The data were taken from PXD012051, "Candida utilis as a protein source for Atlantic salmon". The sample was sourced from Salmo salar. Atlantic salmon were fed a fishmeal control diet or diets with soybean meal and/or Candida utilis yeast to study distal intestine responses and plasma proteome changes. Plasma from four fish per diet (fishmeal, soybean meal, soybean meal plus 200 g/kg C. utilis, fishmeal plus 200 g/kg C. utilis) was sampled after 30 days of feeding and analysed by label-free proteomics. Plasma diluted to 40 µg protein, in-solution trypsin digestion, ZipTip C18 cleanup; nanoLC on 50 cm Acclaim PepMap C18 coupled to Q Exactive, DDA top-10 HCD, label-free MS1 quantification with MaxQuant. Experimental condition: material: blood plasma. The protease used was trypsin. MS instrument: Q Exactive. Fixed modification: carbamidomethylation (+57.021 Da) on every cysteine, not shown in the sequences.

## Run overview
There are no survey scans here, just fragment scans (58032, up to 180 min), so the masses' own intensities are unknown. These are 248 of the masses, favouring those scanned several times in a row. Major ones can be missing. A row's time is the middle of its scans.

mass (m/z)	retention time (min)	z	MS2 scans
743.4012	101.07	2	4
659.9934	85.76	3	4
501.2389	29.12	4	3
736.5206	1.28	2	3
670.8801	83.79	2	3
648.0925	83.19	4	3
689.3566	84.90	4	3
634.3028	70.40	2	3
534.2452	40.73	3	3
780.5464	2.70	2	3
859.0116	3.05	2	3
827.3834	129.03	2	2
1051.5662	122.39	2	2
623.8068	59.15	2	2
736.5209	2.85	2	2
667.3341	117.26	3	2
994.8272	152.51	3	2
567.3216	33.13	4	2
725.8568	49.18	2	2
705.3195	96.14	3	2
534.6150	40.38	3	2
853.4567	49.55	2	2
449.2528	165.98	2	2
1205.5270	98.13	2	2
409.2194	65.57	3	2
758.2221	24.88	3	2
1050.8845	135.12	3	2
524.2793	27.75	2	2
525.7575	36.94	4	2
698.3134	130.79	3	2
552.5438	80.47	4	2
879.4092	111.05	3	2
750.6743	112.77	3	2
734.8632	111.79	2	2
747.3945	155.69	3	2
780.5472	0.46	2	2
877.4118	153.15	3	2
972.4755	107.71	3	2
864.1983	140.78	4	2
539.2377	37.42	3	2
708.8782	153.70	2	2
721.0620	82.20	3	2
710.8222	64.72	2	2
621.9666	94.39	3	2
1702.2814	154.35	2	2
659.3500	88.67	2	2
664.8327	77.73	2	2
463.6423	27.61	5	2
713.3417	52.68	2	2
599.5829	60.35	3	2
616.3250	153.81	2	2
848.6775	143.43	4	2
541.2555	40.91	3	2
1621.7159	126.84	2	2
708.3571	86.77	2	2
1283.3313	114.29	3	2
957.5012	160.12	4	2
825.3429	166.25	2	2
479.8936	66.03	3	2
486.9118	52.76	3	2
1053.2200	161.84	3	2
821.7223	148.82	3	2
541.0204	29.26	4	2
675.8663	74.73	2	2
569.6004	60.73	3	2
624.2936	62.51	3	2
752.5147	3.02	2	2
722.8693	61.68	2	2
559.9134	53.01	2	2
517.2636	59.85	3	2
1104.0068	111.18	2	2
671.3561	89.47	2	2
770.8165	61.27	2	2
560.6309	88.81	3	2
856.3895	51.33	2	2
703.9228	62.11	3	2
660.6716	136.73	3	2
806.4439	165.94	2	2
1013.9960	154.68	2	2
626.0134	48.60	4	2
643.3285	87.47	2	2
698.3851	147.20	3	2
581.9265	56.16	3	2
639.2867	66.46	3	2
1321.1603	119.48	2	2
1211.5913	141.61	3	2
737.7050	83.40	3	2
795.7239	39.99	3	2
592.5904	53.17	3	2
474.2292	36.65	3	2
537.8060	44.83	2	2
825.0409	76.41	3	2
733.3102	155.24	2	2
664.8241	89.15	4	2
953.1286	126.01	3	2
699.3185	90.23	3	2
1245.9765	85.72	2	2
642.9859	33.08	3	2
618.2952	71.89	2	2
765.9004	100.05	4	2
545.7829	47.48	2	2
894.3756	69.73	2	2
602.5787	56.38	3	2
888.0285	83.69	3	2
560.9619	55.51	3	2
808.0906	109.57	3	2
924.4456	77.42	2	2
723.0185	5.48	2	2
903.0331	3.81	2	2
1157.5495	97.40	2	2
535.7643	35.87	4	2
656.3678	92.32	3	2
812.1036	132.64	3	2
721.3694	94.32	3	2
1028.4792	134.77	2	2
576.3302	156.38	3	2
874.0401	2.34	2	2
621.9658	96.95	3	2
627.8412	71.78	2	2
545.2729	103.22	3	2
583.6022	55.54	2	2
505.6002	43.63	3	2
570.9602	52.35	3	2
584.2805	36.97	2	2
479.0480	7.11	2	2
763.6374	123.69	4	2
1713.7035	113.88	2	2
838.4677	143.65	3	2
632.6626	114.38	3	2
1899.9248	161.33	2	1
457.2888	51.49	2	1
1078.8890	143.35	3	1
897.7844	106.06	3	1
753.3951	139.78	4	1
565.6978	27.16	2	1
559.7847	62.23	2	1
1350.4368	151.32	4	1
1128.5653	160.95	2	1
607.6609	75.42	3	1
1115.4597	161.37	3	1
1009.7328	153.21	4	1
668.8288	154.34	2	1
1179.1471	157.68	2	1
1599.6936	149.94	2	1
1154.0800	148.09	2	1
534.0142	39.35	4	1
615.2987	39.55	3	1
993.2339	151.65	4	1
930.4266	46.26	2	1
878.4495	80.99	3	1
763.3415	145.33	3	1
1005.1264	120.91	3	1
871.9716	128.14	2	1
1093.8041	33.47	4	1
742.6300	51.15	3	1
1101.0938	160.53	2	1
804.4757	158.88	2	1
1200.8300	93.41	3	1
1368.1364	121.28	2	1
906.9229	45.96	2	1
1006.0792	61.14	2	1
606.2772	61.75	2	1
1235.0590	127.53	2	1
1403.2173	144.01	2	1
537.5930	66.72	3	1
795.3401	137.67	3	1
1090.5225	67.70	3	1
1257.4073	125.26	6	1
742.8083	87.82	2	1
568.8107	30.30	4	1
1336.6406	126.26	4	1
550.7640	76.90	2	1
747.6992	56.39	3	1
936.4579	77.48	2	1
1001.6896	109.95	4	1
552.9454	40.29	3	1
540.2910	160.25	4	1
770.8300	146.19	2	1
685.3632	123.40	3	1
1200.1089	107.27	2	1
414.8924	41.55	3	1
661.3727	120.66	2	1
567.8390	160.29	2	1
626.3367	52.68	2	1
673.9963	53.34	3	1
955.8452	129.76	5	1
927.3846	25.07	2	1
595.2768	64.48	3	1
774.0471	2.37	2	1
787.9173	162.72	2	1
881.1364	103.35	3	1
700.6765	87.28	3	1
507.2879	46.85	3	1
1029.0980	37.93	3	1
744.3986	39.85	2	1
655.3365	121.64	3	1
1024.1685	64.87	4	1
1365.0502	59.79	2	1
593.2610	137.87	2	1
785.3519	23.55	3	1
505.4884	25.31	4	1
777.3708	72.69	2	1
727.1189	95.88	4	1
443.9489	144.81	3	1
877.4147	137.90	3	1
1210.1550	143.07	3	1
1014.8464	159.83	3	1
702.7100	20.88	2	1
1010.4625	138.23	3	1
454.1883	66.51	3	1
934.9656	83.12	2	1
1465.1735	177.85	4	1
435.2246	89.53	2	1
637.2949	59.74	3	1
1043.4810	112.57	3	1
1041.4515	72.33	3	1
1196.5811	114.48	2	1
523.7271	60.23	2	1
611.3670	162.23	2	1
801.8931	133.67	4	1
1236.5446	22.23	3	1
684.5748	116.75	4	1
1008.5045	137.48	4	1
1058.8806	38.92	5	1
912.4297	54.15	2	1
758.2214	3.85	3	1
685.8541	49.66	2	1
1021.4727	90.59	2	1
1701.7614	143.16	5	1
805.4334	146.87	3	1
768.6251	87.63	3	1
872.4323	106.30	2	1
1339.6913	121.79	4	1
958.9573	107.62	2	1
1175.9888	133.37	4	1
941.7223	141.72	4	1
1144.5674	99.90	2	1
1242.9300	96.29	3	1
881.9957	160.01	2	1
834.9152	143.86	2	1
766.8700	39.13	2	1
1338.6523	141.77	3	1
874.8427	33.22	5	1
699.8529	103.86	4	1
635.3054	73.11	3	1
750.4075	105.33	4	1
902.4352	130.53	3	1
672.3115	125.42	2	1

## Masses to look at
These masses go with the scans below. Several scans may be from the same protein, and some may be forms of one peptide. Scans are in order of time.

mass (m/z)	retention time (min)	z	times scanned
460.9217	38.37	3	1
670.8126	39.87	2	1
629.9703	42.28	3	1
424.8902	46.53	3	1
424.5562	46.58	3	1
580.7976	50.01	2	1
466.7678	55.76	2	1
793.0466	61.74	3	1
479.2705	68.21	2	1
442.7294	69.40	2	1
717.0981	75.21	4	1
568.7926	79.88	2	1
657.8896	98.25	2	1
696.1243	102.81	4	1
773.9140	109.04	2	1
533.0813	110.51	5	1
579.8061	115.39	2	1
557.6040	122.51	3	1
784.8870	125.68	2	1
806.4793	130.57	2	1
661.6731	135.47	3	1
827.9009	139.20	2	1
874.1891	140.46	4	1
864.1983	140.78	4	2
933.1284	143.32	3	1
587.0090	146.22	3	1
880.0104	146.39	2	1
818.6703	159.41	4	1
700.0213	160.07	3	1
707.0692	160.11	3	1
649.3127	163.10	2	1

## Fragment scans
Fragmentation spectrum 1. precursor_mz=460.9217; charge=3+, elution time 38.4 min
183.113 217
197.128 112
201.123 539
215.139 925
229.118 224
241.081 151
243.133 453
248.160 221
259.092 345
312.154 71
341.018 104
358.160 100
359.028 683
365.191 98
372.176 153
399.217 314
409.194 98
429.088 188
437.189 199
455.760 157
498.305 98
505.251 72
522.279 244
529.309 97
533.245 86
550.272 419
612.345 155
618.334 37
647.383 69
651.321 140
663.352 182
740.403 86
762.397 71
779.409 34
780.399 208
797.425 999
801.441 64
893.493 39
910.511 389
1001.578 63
Marked peaks:
248.160 → y2 +TK
498.305 → y4 +HI
612.345 → y5 +N
740.403 → y6 +Q
797.425 → y7 +G
399.217 → y7++
910.511 → y8 +I
455.760 → y8++
243.133 → b2 +LE
372.176 → b3 +E
779.409 → y7-H2O
780.399 → y7-NH3
215.139 → a2
201.123 → int EV-CO
229.118 → int EV
241.081 → int EE-H2O
259.092 → int EE
358.160 → int EEV
365.191 → int NHI
437.189 → int GQNH
ID: LEEVIGQNHITK, 99%
Protein: Thyroxine-binding globulin (LOC106580072, A0A1S3NL72)

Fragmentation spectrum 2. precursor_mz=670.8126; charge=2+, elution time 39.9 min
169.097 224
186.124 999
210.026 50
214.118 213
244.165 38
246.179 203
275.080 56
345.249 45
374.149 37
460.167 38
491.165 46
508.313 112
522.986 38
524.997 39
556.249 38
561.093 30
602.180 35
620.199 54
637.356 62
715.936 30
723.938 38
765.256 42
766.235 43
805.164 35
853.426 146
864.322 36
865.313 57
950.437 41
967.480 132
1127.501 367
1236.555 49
Marked peaks:
246.179 → y2 +VK
345.249 → y3 +V
508.313 → y4 +Y
637.356 → y5 +E
853.426 → y7 +SE
967.480 → y8 +N
1127.501 → y9 +C
214.118 → b2 +NV
374.149 → b3 +C
950.437 → y8-NH3
186.124 → a2
275.080 → int CN
460.167 → int NSEE
ID: NVCNSEEYVVK, 99%
Protein: Uncharacterized protein (LOC106570873, A0ABM3CXL7)

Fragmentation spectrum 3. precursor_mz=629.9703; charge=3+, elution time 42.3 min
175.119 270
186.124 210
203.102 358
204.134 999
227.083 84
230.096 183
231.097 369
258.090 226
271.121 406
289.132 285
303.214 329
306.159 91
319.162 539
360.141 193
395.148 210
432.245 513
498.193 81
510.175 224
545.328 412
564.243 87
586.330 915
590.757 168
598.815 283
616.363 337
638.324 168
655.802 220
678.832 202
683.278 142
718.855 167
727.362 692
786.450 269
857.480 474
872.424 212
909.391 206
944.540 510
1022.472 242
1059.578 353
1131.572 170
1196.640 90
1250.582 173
Marked peaks: nothing assigned
ID: no peptide assigned

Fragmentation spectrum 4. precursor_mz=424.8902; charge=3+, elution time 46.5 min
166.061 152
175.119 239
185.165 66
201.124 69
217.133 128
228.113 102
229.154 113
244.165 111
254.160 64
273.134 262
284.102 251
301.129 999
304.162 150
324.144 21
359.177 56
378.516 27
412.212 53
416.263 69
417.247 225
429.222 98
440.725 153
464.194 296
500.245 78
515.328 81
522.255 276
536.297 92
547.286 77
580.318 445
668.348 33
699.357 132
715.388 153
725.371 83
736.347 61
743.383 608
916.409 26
Marked peaks:
229.154 → y2 +PL
301.129 → b2 +YH
464.194 → b3 +Y
359.177 → b5++ +PR
522.255 → b9++
273.134 → a2
580.318 → int PRPATG
ID: YHYPRPATGPL as its M+1 isotope, 75%; else none of these, 25%
Protein: Uncharacterized protein (LOC106570873, A0ABM3CXL7), if the peptide is right

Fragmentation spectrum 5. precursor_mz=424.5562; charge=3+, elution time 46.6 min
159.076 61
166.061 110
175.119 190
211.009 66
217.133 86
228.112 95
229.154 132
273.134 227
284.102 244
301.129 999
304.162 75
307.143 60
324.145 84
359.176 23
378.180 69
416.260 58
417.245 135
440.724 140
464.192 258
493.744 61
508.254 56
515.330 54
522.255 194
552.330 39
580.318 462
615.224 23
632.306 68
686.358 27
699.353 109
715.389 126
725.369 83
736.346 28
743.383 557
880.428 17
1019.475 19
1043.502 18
Marked peaks:
229.154 → y2 +PL
301.129 → b2 +YH
464.192 → b3 +Y
359.176 → b5++ +PR
493.744 → b8++ +PAT
1043.502 → b9 +G
522.255 → b9++
273.134 → a2
580.318 → int PRPATG
ID: YHYPRPATGPL, 99%
Protein: Uncharacterized protein (LOC106570873, A0ABM3CXL7)

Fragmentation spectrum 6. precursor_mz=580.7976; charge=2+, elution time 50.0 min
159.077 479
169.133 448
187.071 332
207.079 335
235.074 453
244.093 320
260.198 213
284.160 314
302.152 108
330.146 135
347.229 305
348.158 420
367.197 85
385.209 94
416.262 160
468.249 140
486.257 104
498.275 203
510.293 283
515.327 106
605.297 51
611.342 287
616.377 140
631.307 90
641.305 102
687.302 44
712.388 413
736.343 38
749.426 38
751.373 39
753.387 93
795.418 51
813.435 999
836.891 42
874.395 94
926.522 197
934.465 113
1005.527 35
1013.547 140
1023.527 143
Marked peaks:
260.198 → y2 +LK
347.229 → y3 +S
510.293 → y4 +Y
611.342 → y5 +T
712.388 → y6 +T
813.435 → y7 +T
926.522 → y8 +I
1013.547 → y9 +S
235.074 → b2 +M(ox)S
348.158 → b3 +I
795.418 → y7-H2O
498.275 → y9-H2O++
284.160 → b3-CH4SO
330.146 → b3-H2O
385.209 → b4-CH4SO
486.257 → b5-CH4SO
207.079 → a2
ID: M(ox)SITTTYSLK, 99%
Protein: Thyroxine-binding globulin (LOC106580072, A0A1S3NL72)

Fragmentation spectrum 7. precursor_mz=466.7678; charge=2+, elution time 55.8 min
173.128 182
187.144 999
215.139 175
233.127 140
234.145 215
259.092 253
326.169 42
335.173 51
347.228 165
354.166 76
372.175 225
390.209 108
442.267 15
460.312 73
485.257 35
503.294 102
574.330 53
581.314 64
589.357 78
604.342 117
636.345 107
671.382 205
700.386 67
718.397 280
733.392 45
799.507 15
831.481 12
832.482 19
Marked peaks:
234.145 → y2 +SK
347.228 → y3 +I
460.312 → y4 +I
589.357 → y5 +E
718.397 → y6 +E
831.481 → y7 +L
215.139 → b2 +TL
700.386 → y6-H2O
326.169 → b3-H2O
187.144 → a2
259.092 → int EE
354.166 → int LEE-H2O
372.175 → int LEE
485.257 → int LEEI
ID: TLEEIISK, 99%
Protein: Apolipoprotein M (LOC106571128, A0A1S3M8M8)

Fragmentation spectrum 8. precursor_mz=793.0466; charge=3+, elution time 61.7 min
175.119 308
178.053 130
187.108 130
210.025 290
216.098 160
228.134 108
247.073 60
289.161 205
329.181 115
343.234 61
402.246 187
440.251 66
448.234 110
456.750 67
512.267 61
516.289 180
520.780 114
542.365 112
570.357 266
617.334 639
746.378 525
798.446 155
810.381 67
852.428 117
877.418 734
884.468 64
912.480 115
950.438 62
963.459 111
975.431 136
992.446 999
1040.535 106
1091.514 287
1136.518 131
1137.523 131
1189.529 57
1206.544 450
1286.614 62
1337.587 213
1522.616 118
Marked peaks:
175.119 → y1 +R
289.161 → y2 +N
402.246 → y3 +I
516.289 → y4 +N
617.334 → y5 +T
746.378 → y6 +E
877.418 → y7 +M
992.446 → y8 +D
1091.514 → y9 +V
1206.544 → y10 +D
1337.587 → y11 +M
343.234 → b3 +KIT
570.357 → b5 +NI
798.446 → b7 +NN
912.480 → b8 +N
456.750 → b8++
1040.535 → b9 +Q
520.780 → b9++
1286.614 → b11 +MD
975.431 → y8-NH3
440.251 → b4-NH3
448.234 → b8-NH3++
512.267 → b9-NH3++
542.365 → a5
216.098 → int TN
228.134 → int NI
247.073 → int MD
329.181 → int ITN
ID: KITNINNNQMDVDMETNINR, 99%
Protein: Uncharacterized protein (LOC106570873, A0ABM3CXL7)

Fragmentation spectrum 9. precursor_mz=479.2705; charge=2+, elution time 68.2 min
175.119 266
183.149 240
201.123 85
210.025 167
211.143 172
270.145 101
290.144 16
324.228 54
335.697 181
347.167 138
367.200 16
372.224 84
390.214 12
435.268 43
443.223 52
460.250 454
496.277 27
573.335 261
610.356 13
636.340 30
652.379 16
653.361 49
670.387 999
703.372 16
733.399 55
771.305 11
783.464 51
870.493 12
Marked peaks:
175.119 → y1 +R
290.144 → y2 +D
347.167 → y3 +G
460.250 → y4 +L
573.335 → y5 +L
670.387 → y6 +P
335.697 → y6++
783.464 → y7 +L
443.223 → y4-NH3
652.379 → y6-H2O
653.361 → y6-NH3
270.145 → b3-H2O
367.200 → b4-H2O
183.149 → int LP-CO
201.123 → int SL
211.143 → int LP
324.228 → int LPL
496.277 → int PLLGD
ID: SSLPLLGDR, 99%
Protein: Uncharacterized protein (LOC106570873, A0ABM3CXL7)

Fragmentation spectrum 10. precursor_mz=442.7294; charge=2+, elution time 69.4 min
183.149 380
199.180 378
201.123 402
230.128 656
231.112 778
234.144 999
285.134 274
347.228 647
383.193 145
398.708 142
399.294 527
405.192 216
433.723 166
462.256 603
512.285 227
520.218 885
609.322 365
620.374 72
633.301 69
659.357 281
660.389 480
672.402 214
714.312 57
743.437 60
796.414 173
Marked peaks:
234.144 → y2 +SK
347.228 → y3 +L
462.256 → y4 +D
609.322 → y5 +F
405.192 → b3-H2O
520.218 → b4-H2O
633.301 → b5-H2O
433.723 → precursor-H2O++
201.123 → int LS
ID: QFFDLSK, 99%
Protein: Uncharacterized protein (LOC106570873, A0ABM3CXL7)

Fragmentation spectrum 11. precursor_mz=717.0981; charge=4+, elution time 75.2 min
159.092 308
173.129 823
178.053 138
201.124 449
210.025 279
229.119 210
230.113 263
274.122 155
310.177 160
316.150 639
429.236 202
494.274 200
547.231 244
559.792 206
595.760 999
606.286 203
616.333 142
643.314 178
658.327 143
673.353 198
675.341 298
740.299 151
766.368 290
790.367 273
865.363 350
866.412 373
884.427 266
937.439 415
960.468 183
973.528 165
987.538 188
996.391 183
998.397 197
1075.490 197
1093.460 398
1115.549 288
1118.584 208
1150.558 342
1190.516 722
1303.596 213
Marked peaks:
606.286 → y5
865.363 → y8 +GSD
996.391 → y9 +M
1093.460 → y10 +P
547.231 → y10++
1190.516 → y11 +P
595.760 → y11++
987.538 → b9
494.274 → b9++
1118.584 → b10 +M
559.792 → b10++
616.333 → b11++ +I
673.353 → b12++ +N
159.092 → immonium W
ID: VLHVTHNSVMINWAAPPMGSDTNSER as its M+2 isotope, 90%
Protein: Uncharacterized protein (LOC106570873, A0ABM3CXL7)

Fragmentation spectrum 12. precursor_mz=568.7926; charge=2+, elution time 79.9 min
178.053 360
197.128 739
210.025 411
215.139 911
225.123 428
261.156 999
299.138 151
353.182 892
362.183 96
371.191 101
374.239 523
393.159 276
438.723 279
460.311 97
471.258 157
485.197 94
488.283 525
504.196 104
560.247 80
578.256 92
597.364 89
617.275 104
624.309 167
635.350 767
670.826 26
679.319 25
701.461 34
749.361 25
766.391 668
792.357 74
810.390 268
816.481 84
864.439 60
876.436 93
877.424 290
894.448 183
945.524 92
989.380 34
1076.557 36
Marked peaks:
261.156 → y3 +GGK
374.239 → y4 +I
488.283 → y5 +N
635.350 → y6 +F
766.391 → y7 +M
894.448 → y8 +Q
371.191 → b3 +ELQ
876.436 → b7
471.258 → y5-NH3
749.361 → y7-NH3
877.424 → y8-NH3
225.123 → b2-H2O
353.182 → b3-H2O
215.139 → a2
393.159 → int MFN
ID: ELQMFNIGGK, 99%
Protein: Apolipoprotein M (LOC106571128, A0A1S3M8M8)
Further peaks fit a co-eluting peptide: QTSADKMEDLQSLLK (3+, m/z 569.63): y4 460.311, y7 816.481, y8 945.524, y9 1076.557

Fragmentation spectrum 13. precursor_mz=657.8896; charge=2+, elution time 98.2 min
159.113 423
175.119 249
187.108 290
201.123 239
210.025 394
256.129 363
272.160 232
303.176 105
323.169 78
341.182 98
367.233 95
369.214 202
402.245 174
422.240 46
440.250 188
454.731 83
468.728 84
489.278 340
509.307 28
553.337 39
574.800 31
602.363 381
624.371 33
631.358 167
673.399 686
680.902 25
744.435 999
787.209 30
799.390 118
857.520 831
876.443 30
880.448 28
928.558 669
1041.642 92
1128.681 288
Marked peaks:
175.119 → y1 +R
303.176 → y3 +GA
402.245 → y4 +V
489.278 → y5 +S
602.363 → y6 +L
673.399 → y7 +A
744.435 → y8 +A
857.520 → y9 +L
928.558 → y10 +A
1041.642 → y11 +L
1128.681 → y12 +S
187.108 → b2 +SV
256.129 → b3-H2O
369.214 → b4-H2O
440.250 → b5-H2O
553.337 → b6-H2O
624.371 → b7-H2O
159.113 → a2
201.123 → int SL
272.160 → int SLA
ID: SVSLALAALSVGAR, 99%
Protein: Thyroxine-binding globulin (LOC106580072, A0A1S3NL72)

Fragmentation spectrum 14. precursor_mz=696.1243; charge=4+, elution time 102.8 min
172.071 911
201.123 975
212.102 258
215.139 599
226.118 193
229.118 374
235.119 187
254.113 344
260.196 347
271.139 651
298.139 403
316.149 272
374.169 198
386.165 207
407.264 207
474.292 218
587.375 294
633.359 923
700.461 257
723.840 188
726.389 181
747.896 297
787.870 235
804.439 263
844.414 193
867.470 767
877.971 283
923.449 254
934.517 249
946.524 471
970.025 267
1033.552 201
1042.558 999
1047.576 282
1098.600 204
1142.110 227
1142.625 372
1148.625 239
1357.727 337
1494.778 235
Marked peaks:
260.196 → y2 +LK
407.264 → y3 +F
633.359 → y5 +PE
867.470 → y7 +PH
1142.625 → y9 +FK
1357.727 → y11 +NT
1494.778 → y12 +H
747.896 → y12++
804.439 → y13++ +L
877.971 → y14++ +F
934.517 → y15++ +L
970.025 → y16++ +A
1098.600 → y19++ +IGS
1142.110 → y20++ +S
172.071 → b2 +NG
271.139 → b3 +V
386.165 → b4 +D
1033.552 → y18-NH3++
254.113 → b3-NH3
201.123 → int LS
229.118 → int DL
235.119 → int PH
298.139 → int DLS-H2O
316.149 → int DLS
374.169 → int PEF
ID: NGVDLSIGSALFLHNTFKPHPEFLK, 99%
Protein: Thyroxine-binding globulin (LOC106580072, A0A1S3NL72)

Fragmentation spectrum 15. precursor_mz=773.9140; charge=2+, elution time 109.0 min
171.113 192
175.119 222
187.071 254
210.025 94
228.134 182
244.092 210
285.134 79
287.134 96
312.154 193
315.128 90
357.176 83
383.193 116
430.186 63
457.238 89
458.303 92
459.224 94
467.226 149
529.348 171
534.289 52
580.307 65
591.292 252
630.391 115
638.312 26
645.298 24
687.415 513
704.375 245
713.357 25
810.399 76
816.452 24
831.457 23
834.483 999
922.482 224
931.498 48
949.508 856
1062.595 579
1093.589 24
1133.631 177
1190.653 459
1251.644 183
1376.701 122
Marked peaks: nothing assigned
ID: unidentified

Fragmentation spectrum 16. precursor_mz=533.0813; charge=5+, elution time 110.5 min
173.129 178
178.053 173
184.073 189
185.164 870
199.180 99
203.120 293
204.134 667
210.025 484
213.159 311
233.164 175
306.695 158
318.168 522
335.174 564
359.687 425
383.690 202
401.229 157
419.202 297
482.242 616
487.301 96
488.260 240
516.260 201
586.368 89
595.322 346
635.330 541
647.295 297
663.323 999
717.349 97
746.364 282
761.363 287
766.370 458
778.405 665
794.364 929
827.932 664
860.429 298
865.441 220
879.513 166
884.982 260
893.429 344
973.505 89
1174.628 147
Marked peaks:
204.134 → y2 +GK
335.174 → y3 +M
482.242 → y4 +F
595.322 → y5 +L
778.405 → y13++
827.932 → y14++ +V
419.202 → b3 +FDR
516.260 → b4 +P
663.323 → b5 +F
794.364 → b6 +M
893.429 → b7 +V
488.260 → a4
635.330 → a5
766.370 → a6
865.441 → a7
185.164 → int VI-CO
213.159 → int VI
401.229 → int RPF
ID: FDRPFMVIVMDRETKSILFMGK as its M+1 isotope, 99%
Protein: Thyroxine-binding globulin (LOC106580072, A0A1S3NL72)

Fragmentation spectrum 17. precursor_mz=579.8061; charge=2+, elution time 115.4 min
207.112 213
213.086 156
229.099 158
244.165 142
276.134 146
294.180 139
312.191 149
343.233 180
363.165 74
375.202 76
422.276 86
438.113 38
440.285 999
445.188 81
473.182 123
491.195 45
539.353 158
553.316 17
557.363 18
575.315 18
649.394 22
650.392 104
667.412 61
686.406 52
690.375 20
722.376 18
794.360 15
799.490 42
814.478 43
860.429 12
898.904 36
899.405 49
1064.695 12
Marked peaks:
244.165 → y2 +PK
343.233 → y3 +V
557.363 → y5 +TI
686.406 → y6 +E
799.490 → y7 +L
213.086 → b2 +(pyro)-QT
539.353 → y5-H2O
ID: (pyro)-QTM(ox)LETIVPK, 99%
Protein: G-patch domain and KOW motifs-containing protein (LOC106572439, A0A1S3MFW8)

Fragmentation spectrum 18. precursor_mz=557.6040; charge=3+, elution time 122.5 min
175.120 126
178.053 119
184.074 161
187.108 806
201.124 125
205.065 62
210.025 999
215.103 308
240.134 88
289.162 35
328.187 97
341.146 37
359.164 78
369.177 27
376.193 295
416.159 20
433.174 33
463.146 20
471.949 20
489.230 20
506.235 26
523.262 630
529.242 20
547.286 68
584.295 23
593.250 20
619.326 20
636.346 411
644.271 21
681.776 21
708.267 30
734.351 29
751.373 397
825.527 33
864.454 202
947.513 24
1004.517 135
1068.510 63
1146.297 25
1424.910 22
Marked peaks:
175.120 → y1 +R
289.162 → y2 +N
376.193 → y3 +S
523.262 → y4 +F
636.346 → y5 +I
751.373 → y6 +D
864.454 → y7 +L
1068.510 → y9 +GM(ox)
215.103 → b2 +DV
328.187 → b3 +L
359.164 → y3-NH3
506.235 → y4-NH3
619.326 → y5-NH3
734.351 → y6-NH3
1004.517 → y9-CH4SO
187.108 → a2
201.124 → int LS
205.065 → int GM(ox)
433.174 → int GM(ox)LD
ID: DVLSGMGM(ox)LDIFSNR, 85%; else none of these, 15%
Protein: Thyroxine-binding globulin (LOC106580072, A0A1S3NL72)

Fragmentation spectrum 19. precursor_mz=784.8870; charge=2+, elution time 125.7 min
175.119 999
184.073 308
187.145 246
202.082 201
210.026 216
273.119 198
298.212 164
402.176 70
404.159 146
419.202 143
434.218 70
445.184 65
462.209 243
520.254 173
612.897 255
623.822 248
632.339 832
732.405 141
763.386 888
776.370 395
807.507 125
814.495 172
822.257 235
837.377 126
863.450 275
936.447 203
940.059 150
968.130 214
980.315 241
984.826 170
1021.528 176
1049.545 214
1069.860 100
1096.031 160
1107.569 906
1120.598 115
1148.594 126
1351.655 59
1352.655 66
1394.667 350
Marked peaks:
175.119 → y1 +R
520.254 → y4 +VMD
732.405 → y6 +VI
863.450 → y7 +M
1107.569 → y9 +PF
632.339 → y10++ +R
462.209 → b3 +(carb)-FDR
837.377 → b6 +PFM
936.447 → b7 +V
1148.594 → b9 +IV
1394.667 → b11 +MD
273.119 → y2-NH3
404.159 → y3-NH3
623.822 → y10-NH3++
445.184 → b3-NH3
434.218 → a3
1120.598 → a9
776.370 → precursor-NH3++
ID: (carb)-FDRPFMVIVMDR, 80%; else none of these, 20%
Protein: Thyroxine-binding globulin (LOC106580072, A0A1S3NL72), if the peptide is right

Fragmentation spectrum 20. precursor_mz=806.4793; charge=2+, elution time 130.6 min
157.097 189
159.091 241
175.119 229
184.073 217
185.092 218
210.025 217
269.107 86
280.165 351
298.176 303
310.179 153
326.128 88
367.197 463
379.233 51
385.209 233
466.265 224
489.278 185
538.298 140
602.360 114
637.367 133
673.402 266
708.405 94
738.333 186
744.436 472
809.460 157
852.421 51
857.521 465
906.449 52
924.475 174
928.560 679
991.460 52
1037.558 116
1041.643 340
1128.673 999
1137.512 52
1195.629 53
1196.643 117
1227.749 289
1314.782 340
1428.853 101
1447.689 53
Against scan 13, this peptide measures about 297.18 Da heavier. Recurring here: scan 13's y5, y6, y7, y8, y9, y10, y11 and y12.
Marked peaks:
175.119 → y1 +R
489.278 → y5
602.360 → y6 +L
673.402 → y7 +A
744.436 → y8 +A
857.521 → y9 +L
928.560 → y10 +A
1041.643 → y11 +L
1128.673 → y12 +S
1227.749 → y13 +V
1314.782 → y14 +S
185.092 → b2 +SP
298.176 → b3 +L
385.209 → b4 +S
280.165 → b3-H2O
367.197 → b4-H2O
466.265 → b5-H2O
157.097 → a2
ID: SPLSVSLALAALSVGAR, 99%
Protein: Thyroxine-binding globulin (LOC106580072, A0A1S3NL72)

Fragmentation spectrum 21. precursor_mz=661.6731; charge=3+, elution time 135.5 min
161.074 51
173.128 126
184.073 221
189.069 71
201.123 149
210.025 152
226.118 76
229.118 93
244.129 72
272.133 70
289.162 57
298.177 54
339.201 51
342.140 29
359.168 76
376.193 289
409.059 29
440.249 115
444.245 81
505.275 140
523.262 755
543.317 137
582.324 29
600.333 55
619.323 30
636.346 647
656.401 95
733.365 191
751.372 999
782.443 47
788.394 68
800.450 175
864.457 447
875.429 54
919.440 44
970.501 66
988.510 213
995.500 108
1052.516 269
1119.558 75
Against scan 18, this peptide measures about 312.21 Da heavier. Shared peaks include scan 18's y2, y3, y4, y5, y6 and y7.
Marked peaks:
289.162 → y2 +NR
376.193 → y3 +S
523.262 → y4 +F
636.346 → y5 +I
751.372 → y6 +D
864.457 → y7 +L
995.500 → y8 +M
1052.516 → y9 +G
201.123 → b2 +SL
444.245 → b4 +KD
543.317 → b5 +V
656.401 → b6 +L
800.450 → b8 +SG
988.510 → b10 +MG
1119.558 → b11 +M
272.133 → y2-NH3
359.168 → y3-NH3
619.323 → y5-NH3
733.365 → y6-H2O
782.443 → b8-H2O
970.501 → b10-H2O
173.128 → a2
161.074 → int GM-CO
189.069 → int GM
229.118 → int LD
244.129 → int KD
ID: SLKDVLSGMGMLDIFSNR, 99%
Protein: Thyroxine-binding globulin (LOC106580072, A0A1S3NL72)

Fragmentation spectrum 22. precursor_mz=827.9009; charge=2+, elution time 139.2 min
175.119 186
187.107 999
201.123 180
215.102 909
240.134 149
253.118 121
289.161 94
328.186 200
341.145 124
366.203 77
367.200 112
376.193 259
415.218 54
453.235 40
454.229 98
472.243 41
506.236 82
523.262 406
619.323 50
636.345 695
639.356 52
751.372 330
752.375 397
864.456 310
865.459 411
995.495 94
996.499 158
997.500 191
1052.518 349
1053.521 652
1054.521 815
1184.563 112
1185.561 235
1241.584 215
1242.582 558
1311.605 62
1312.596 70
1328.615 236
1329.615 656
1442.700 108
Relative to scan 18, this peptide measures about 16.00 Da lighter. Recurring here: that scan's b3, y1, y2, y3, y4, y5, y6 and y7. Shifted by that mass: that scan's y9 to 1052.518.
Marked peaks:
175.119 → y1 +R
289.161 → y2 +N
376.193 → y3 +S
523.262 → y4 +F
636.345 → y5 +I
751.372 → y6 +D
864.456 → y7 +L
995.495 → y8 +M
1052.518 → y9 +G
215.102 → b2 +DV
328.186 → b3 +L
415.218 → b4 +S
472.243 → b5 +G
506.236 → y4-NH3
619.323 → y5-NH3
454.229 → b5-H2O
187.107 → a2
201.123 → int LS
ID: DVLSGMGMLDIFSNR, 99%
Protein: Thyroxine-binding globulin (LOC106580072, A0A1S3NL72)

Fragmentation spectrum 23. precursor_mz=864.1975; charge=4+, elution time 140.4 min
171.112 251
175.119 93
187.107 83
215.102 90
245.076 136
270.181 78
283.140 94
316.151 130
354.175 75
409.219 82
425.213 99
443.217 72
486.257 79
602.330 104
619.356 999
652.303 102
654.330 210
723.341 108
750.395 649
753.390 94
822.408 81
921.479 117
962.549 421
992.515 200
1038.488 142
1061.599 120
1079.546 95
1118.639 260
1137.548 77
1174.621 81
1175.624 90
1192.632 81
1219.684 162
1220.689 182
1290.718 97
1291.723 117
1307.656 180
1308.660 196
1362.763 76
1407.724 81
Marked peaks:
175.119 → y1 +R
409.219 → y3 +SF
619.356 → y5 +PL
750.395 → y6 +M
962.549 → y8 +VL
1118.639 → y10 +GV
1219.684 → y11 +T
1290.718 → y12 +A
171.112 → b2 +VA
270.181 → b3 +V
486.257 → b5 +SE
921.479 → b9
992.515 → b10 +A
1079.546 → b11 +S
1192.632 → b12 +L
1307.656 → b13 +D
654.330 → b13++
602.330 → y5-NH3
1174.621 → b12-H2O
1038.488 → b22-NH3++
187.107 → int VS
215.102 → int DV
245.076 → int DE
316.151 → int VSE
1175.624 → b12-H2O isotope
1220.689 → y11 isotope
1291.723 → y12 isotope
1308.660 → b13 isotope
ID: VAVSEVAHQASLDVDEAGATAAAATGVVLMPLSFR, 99%
Protein: Thyroxine-binding globulin (LOC106580072, A0A1S3NL72)

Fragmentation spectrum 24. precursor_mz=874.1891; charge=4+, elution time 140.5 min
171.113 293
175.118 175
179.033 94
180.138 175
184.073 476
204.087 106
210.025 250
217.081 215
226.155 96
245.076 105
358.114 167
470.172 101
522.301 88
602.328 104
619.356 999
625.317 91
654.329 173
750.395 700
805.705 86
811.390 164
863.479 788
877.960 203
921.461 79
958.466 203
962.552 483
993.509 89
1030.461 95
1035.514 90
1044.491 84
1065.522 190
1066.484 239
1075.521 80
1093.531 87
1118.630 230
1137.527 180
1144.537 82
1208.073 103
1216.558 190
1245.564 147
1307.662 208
Marked peaks:
175.118 → y1 +R
522.301 → y4 +LSF
619.356 → y5 +P
750.395 → y6 +M
863.479 → y7 +L
962.552 → y8 +V
1118.630 → y10 +GV
1075.521 → y32+++
171.113 → b2 +VA
602.328 → y5-NH3
217.081 → int SE
ID: VAVSEVAH(ox)QASLDVDEAGATAAAATGVVLMPLSFR with an aluminium ion in place of three protons (+23.958 Da); the site is not settled, 40%; else none of these, 60%
Protein: Thyroxine-binding globulin (LOC106580072, A0A1S3NL72), if the peptide is right

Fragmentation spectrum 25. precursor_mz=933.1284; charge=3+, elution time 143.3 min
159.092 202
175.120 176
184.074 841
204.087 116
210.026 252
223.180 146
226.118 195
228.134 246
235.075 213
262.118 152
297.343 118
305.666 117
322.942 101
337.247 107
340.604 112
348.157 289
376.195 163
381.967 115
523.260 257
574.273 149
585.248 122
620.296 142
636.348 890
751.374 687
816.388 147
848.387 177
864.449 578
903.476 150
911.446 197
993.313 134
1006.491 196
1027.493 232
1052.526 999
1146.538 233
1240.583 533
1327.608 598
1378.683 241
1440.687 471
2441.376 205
Marked peaks:
175.120 → y1 +R
376.195 → y3 +SN
523.260 → y4 +F
636.348 → y5 +I
751.374 → y6 +D
864.449 → y7 +L
1052.526 → y9 +GM
1240.583 → y11 +GM
1327.608 → y12 +S
1440.687 → y13 +L
235.075 → b2 +M(ox)S
348.157 → b3 +I
620.296 → b11-H2O++
ID: M(ox)SITTTYSLKDVLSGMGMLDIFSNR as its M+1 isotope, 99%
Protein: Thyroxine-binding globulin (LOC106580072, A0A1S3NL72)

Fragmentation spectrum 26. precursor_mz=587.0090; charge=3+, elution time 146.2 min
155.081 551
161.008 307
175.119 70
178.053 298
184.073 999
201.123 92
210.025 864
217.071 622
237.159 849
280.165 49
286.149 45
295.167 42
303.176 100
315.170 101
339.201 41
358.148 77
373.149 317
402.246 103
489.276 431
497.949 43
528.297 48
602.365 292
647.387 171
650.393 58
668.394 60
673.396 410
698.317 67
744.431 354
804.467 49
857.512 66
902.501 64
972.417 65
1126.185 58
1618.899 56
Compared with scan 20, the neutral mass is about 147.06 Da heavier. The peaks in common include that scan's y1, y5, y6, y7, y8 and y9.
Marked peaks:
175.119 → y1 +R
303.176 → y3 +GA
402.246 → y4 +V
489.276 → y5 +S
602.365 → y6 +L
673.396 → y7 +A
744.431 → y8 +A
857.512 → y9 +L
902.501 → b9
286.149 → y3-NH3
ID: FSPLSVSLALAALSVGAR, 90%
Protein: Thyroxine-binding globulin (LOC106580072, A0A1S3NL72)

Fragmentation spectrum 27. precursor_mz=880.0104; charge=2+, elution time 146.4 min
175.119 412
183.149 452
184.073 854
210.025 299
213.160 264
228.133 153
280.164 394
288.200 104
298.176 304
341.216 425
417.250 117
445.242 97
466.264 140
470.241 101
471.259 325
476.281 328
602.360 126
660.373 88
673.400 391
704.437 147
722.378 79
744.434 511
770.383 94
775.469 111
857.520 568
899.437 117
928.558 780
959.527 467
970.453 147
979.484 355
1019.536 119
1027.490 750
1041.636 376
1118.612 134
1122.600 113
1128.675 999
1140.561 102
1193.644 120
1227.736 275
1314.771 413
The same neutral mass as scan 26, in a different charge state and at about the same time. Shared peaks include scan 26's y1, y6, y7, y8 and y9.
Marked peaks:
175.119 → y1 +R
602.360 → y6
673.400 → y7 +A
744.434 → y8 +A
857.520 → y9 +L
928.558 → y10 +A
1041.636 → y11 +L
1128.675 → y12 +S
1227.736 → y13 +V
1314.771 → y14 +S
445.242 → b4
471.259 → y5-H2O
417.250 → a4
228.133 → int VGA
280.164 → int SPL-H2O
298.176 → int SPL
ID: FSPLSVSLALAALSVGAR, 99%
Protein: Thyroxine-binding globulin (LOC106580072, A0A1S3NL72)

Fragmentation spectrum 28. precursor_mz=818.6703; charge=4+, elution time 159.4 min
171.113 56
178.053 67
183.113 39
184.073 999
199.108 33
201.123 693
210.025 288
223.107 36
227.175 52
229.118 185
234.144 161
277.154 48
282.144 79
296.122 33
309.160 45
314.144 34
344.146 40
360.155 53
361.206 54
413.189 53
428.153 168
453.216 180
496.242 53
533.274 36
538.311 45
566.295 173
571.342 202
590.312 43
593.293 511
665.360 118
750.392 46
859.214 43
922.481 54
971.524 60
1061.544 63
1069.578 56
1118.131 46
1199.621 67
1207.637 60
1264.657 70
Marked peaks:
234.144 → y2 +SK
496.242 → y4 +FD
593.293 → y5 +P
1264.657 → y20++
229.118 → b2 +DL
344.146 → b3 +D
750.392 → b19+++
566.295 → y9-H2O++
201.123 → a2
360.155 → int PFD
ID: DLDPTTVMYLLSYIYFKGKWEIPFDSK as its M+2 isotope, 90%
Protein: Thyroxine-binding globulin (LOC106580072, A0A1S3NL72)

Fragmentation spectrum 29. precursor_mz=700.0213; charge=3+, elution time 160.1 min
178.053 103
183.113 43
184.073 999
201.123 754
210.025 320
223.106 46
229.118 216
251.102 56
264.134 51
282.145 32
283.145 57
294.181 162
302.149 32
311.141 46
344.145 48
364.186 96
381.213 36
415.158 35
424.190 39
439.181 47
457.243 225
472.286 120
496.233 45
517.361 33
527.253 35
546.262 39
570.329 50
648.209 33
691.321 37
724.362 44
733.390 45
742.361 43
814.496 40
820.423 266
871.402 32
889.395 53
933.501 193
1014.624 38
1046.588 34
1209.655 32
Marked peaks:
294.181 → y2 +FK
457.243 → y3 +Y
570.329 → y4 +I
733.390 → y5 +Y
820.423 → y6 +S
933.501 → y7 +L
1046.588 → y8 +L
1209.655 → y9 +Y
229.118 → b2 +DL
344.145 → b3 +D
742.361 → b7
889.395 → b8 +M(ox)
201.123 → a2
223.106 → int SY-CO
251.102 → int SY
364.186 → int LSY
424.190 → int M(ox)YL
527.253 → int SYIY
546.262 → int PTTVM(ox)
ID: DLDPTTVM(ox)YLLSYIYFK, 99%
Protein: Thyroxine-binding globulin (LOC106580072, A0A1S3NL72)

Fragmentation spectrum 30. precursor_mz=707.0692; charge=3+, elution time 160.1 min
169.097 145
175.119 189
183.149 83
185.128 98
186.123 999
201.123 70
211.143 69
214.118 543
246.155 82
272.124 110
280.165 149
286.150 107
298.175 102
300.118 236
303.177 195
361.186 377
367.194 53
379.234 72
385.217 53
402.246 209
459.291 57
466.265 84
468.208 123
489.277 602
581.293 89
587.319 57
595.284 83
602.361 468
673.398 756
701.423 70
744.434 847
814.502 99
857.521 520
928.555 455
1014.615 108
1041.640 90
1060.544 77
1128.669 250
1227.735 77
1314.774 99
Relative to scan 27, the neutral mass is about 360.18 Da heavier. Shared peaks include scan 27's y7, y8, y9, y10, y11, y12, y13 and y14.
Marked peaks:
175.119 → y1 +R
246.155 → y2 +A
303.177 → y3 +G
402.246 → y4 +V
489.277 → y5 +S
602.361 → y6 +L
673.398 → y7 +A
744.434 → y8 +A
857.521 → y9 +L
928.555 → y10 +A
1041.640 → y11 +L
1128.669 → y12 +S
1227.735 → y13 +V
1314.774 → y14 +S
214.118 → b2 +NV
361.186 → b3 +F
595.284 → b5 +FS
286.150 → y3-NH3
385.217 → y4-NH3
1060.544 → b10-H2O
186.123 → a2
183.149 → int PL-CO
185.128 → int LA
201.123 → int LS
211.143 → int PL
280.165 → int SPL-H2O
298.175 → int SPL
ID: NVFFSPLSVSLALAALSVGAR, 99%
Protein: Thyroxine-binding globulin (LOC106580072, A0A1S3NL72)

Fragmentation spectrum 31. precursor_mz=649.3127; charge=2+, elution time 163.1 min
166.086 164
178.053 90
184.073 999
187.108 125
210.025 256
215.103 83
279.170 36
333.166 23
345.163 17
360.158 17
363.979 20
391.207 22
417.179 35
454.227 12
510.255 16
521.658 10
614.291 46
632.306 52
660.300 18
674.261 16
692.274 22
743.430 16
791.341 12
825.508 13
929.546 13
Relative to scan 22, the neutral mass is about 357.18 Da lighter. Recurring here: that scan's b2. Shifted by that mass: scan 22's y4 to 166.086 (y1 here), y5 to 279.170 (y2 here).
Marked peaks:
166.086 → y1 +F
279.170 → y2 +I
215.103 → b2 +DV
660.300 → b7
791.341 → b8 +M
454.227 → b5-H2O
187.108 → a2
632.306 → a7
360.158 → int MLD
417.179 → int GMLD
ID: DVLSGMGMLDIF, 90%
Protein: Thyroxine-binding globulin (LOC106580072, A0A1S3NL72)

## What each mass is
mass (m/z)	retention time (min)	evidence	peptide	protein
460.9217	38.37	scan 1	LEEVIGQNHITK	Thyroxine-binding globulin (A0A1S3NL72)
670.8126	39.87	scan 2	NVCNSEEYVVK	Uncharacterized protein (A0ABM3CXL7)
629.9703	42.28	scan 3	not assigned	-
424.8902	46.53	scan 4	YHYPRPATGPL as its M+1 isotope (uncertain)	Uncharacterized protein (A0ABM3CXL7), if the peptide is right
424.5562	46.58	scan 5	YHYPRPATGPL	Uncharacterized protein (A0ABM3CXL7)
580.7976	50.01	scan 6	M(ox)SITTTYSLK	Thyroxine-binding globulin (A0A1S3NL72)
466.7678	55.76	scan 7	TLEEIISK	Apolipoprotein M (A0A1S3M8M8)
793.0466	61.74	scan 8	KITNINNNQMDVDMETNINR	Uncharacterized protein (A0ABM3CXL7)
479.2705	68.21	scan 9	SSLPLLGDR	Uncharacterized protein (A0ABM3CXL7)
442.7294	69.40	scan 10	QFFDLSK	Uncharacterized protein (A0ABM3CXL7)
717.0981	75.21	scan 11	VLHVTHNSVMINWAAPPMGSDTNSER as its M+2 isotope	Uncharacterized protein (A0ABM3CXL7)
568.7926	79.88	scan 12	ELQMFNIGGK	Apolipoprotein M (A0A1S3M8M8)
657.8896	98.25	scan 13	SVSLALAALSVGAR	Thyroxine-binding globulin (A0A1S3NL72)
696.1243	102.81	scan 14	NGVDLSIGSALFLHNTFKPHPEFLK	Thyroxine-binding globulin (A0A1S3NL72)
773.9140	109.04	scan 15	not assigned	-
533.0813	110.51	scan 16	FDRPFMVIVMDRETKSILFMGK as its M+1 isotope	Thyroxine-binding globulin (A0A1S3NL72)
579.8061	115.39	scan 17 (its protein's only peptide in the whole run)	(pyro)-QTM(ox)LETIVPK	G-patch domain and KOW motifs-containing protein (A0A1S3MFW8) (rests on one peptide)
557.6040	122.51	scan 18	DVLSGMGM(ox)LDIFSNR	Thyroxine-binding globulin (A0A1S3NL72)
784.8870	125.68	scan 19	(carb)-FDRPFMVIVMDR (uncertain)	Thyroxine-binding globulin (A0A1S3NL72), if the peptide is right
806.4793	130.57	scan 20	SPLSVSLALAALSVGAR	Thyroxine-binding globulin (A0A1S3NL72)
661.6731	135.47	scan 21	SLKDVLSGMGMLDIFSNR	Thyroxine-binding globulin (A0A1S3NL72)
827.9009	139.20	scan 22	DVLSGMGMLDIFSNR	Thyroxine-binding globulin (A0A1S3NL72)
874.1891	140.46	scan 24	VAVSEVAH(ox)QASLDVDEAGATAAAATGVVLMPLSFR with an aluminium ion in place of three protons (+23.958 Da) (unlocalised) (only a guess)	Thyroxine-binding globulin (A0A1S3NL72), if the peptide is right
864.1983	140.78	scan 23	VAVSEVAHQASLDVDEAGATAAAATGVVLMPLSFR	Thyroxine-binding globulin (A0A1S3NL72)
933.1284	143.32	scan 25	M(ox)SITTTYSLKDVLSGMGMLDIFSNR as its M+1 isotope	Thyroxine-binding globulin (A0A1S3NL72)
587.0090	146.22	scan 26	FSPLSVSLALAALSVGAR	Thyroxine-binding globulin (A0A1S3NL72)
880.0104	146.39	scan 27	FSPLSVSLALAALSVGAR	Thyroxine-binding globulin (A0A1S3NL72)
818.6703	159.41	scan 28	DLDPTTVMYLLSYIYFKGKWEIPFDSK as its M+2 isotope	Thyroxine-binding globulin (A0A1S3NL72)
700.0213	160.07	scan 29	DLDPTTVM(ox)YLLSYIYFK	Thyroxine-binding globulin (A0A1S3NL72)
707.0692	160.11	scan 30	NVFFSPLSVSLALAALSVGAR	Thyroxine-binding globulin (A0A1S3NL72)
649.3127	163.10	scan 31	DVLSGMGMLDIF	Thyroxine-binding globulin (A0A1S3NL72)

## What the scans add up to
- Scans 1, 6, 13, 14, 16, 18, 20, 21, 22, 23, 25, 26, 27, 28, 29, 30 and 31: 15 peptides of Thyroxine-binding globulin (LOC106580072, A0A1S3NL72). These scans cover residues 93-113, 151-175, 218-244, 305-316, 333-357, 369-403 and 410-431 of its 438 residues. Scans 19 and 24 may belong here too.
- Scans 2, 5, 8, 9, 10 and 11: 6 peptides of Uncharacterized protein (LOC106570873, A0ABM3CXL7). These scans cover residues 276-295, 322-332, 1245-1251, 1804-1829, 2563-2571 and 2616-2626 of its 2626 residues. Scan 4 may belong here too.
- Scans 7 and 12: 2 peptides of Apolipoprotein M (LOC106571128, A0A1S3M8M8). These scans cover residues 80-89 and 207-214 of its 223 residues.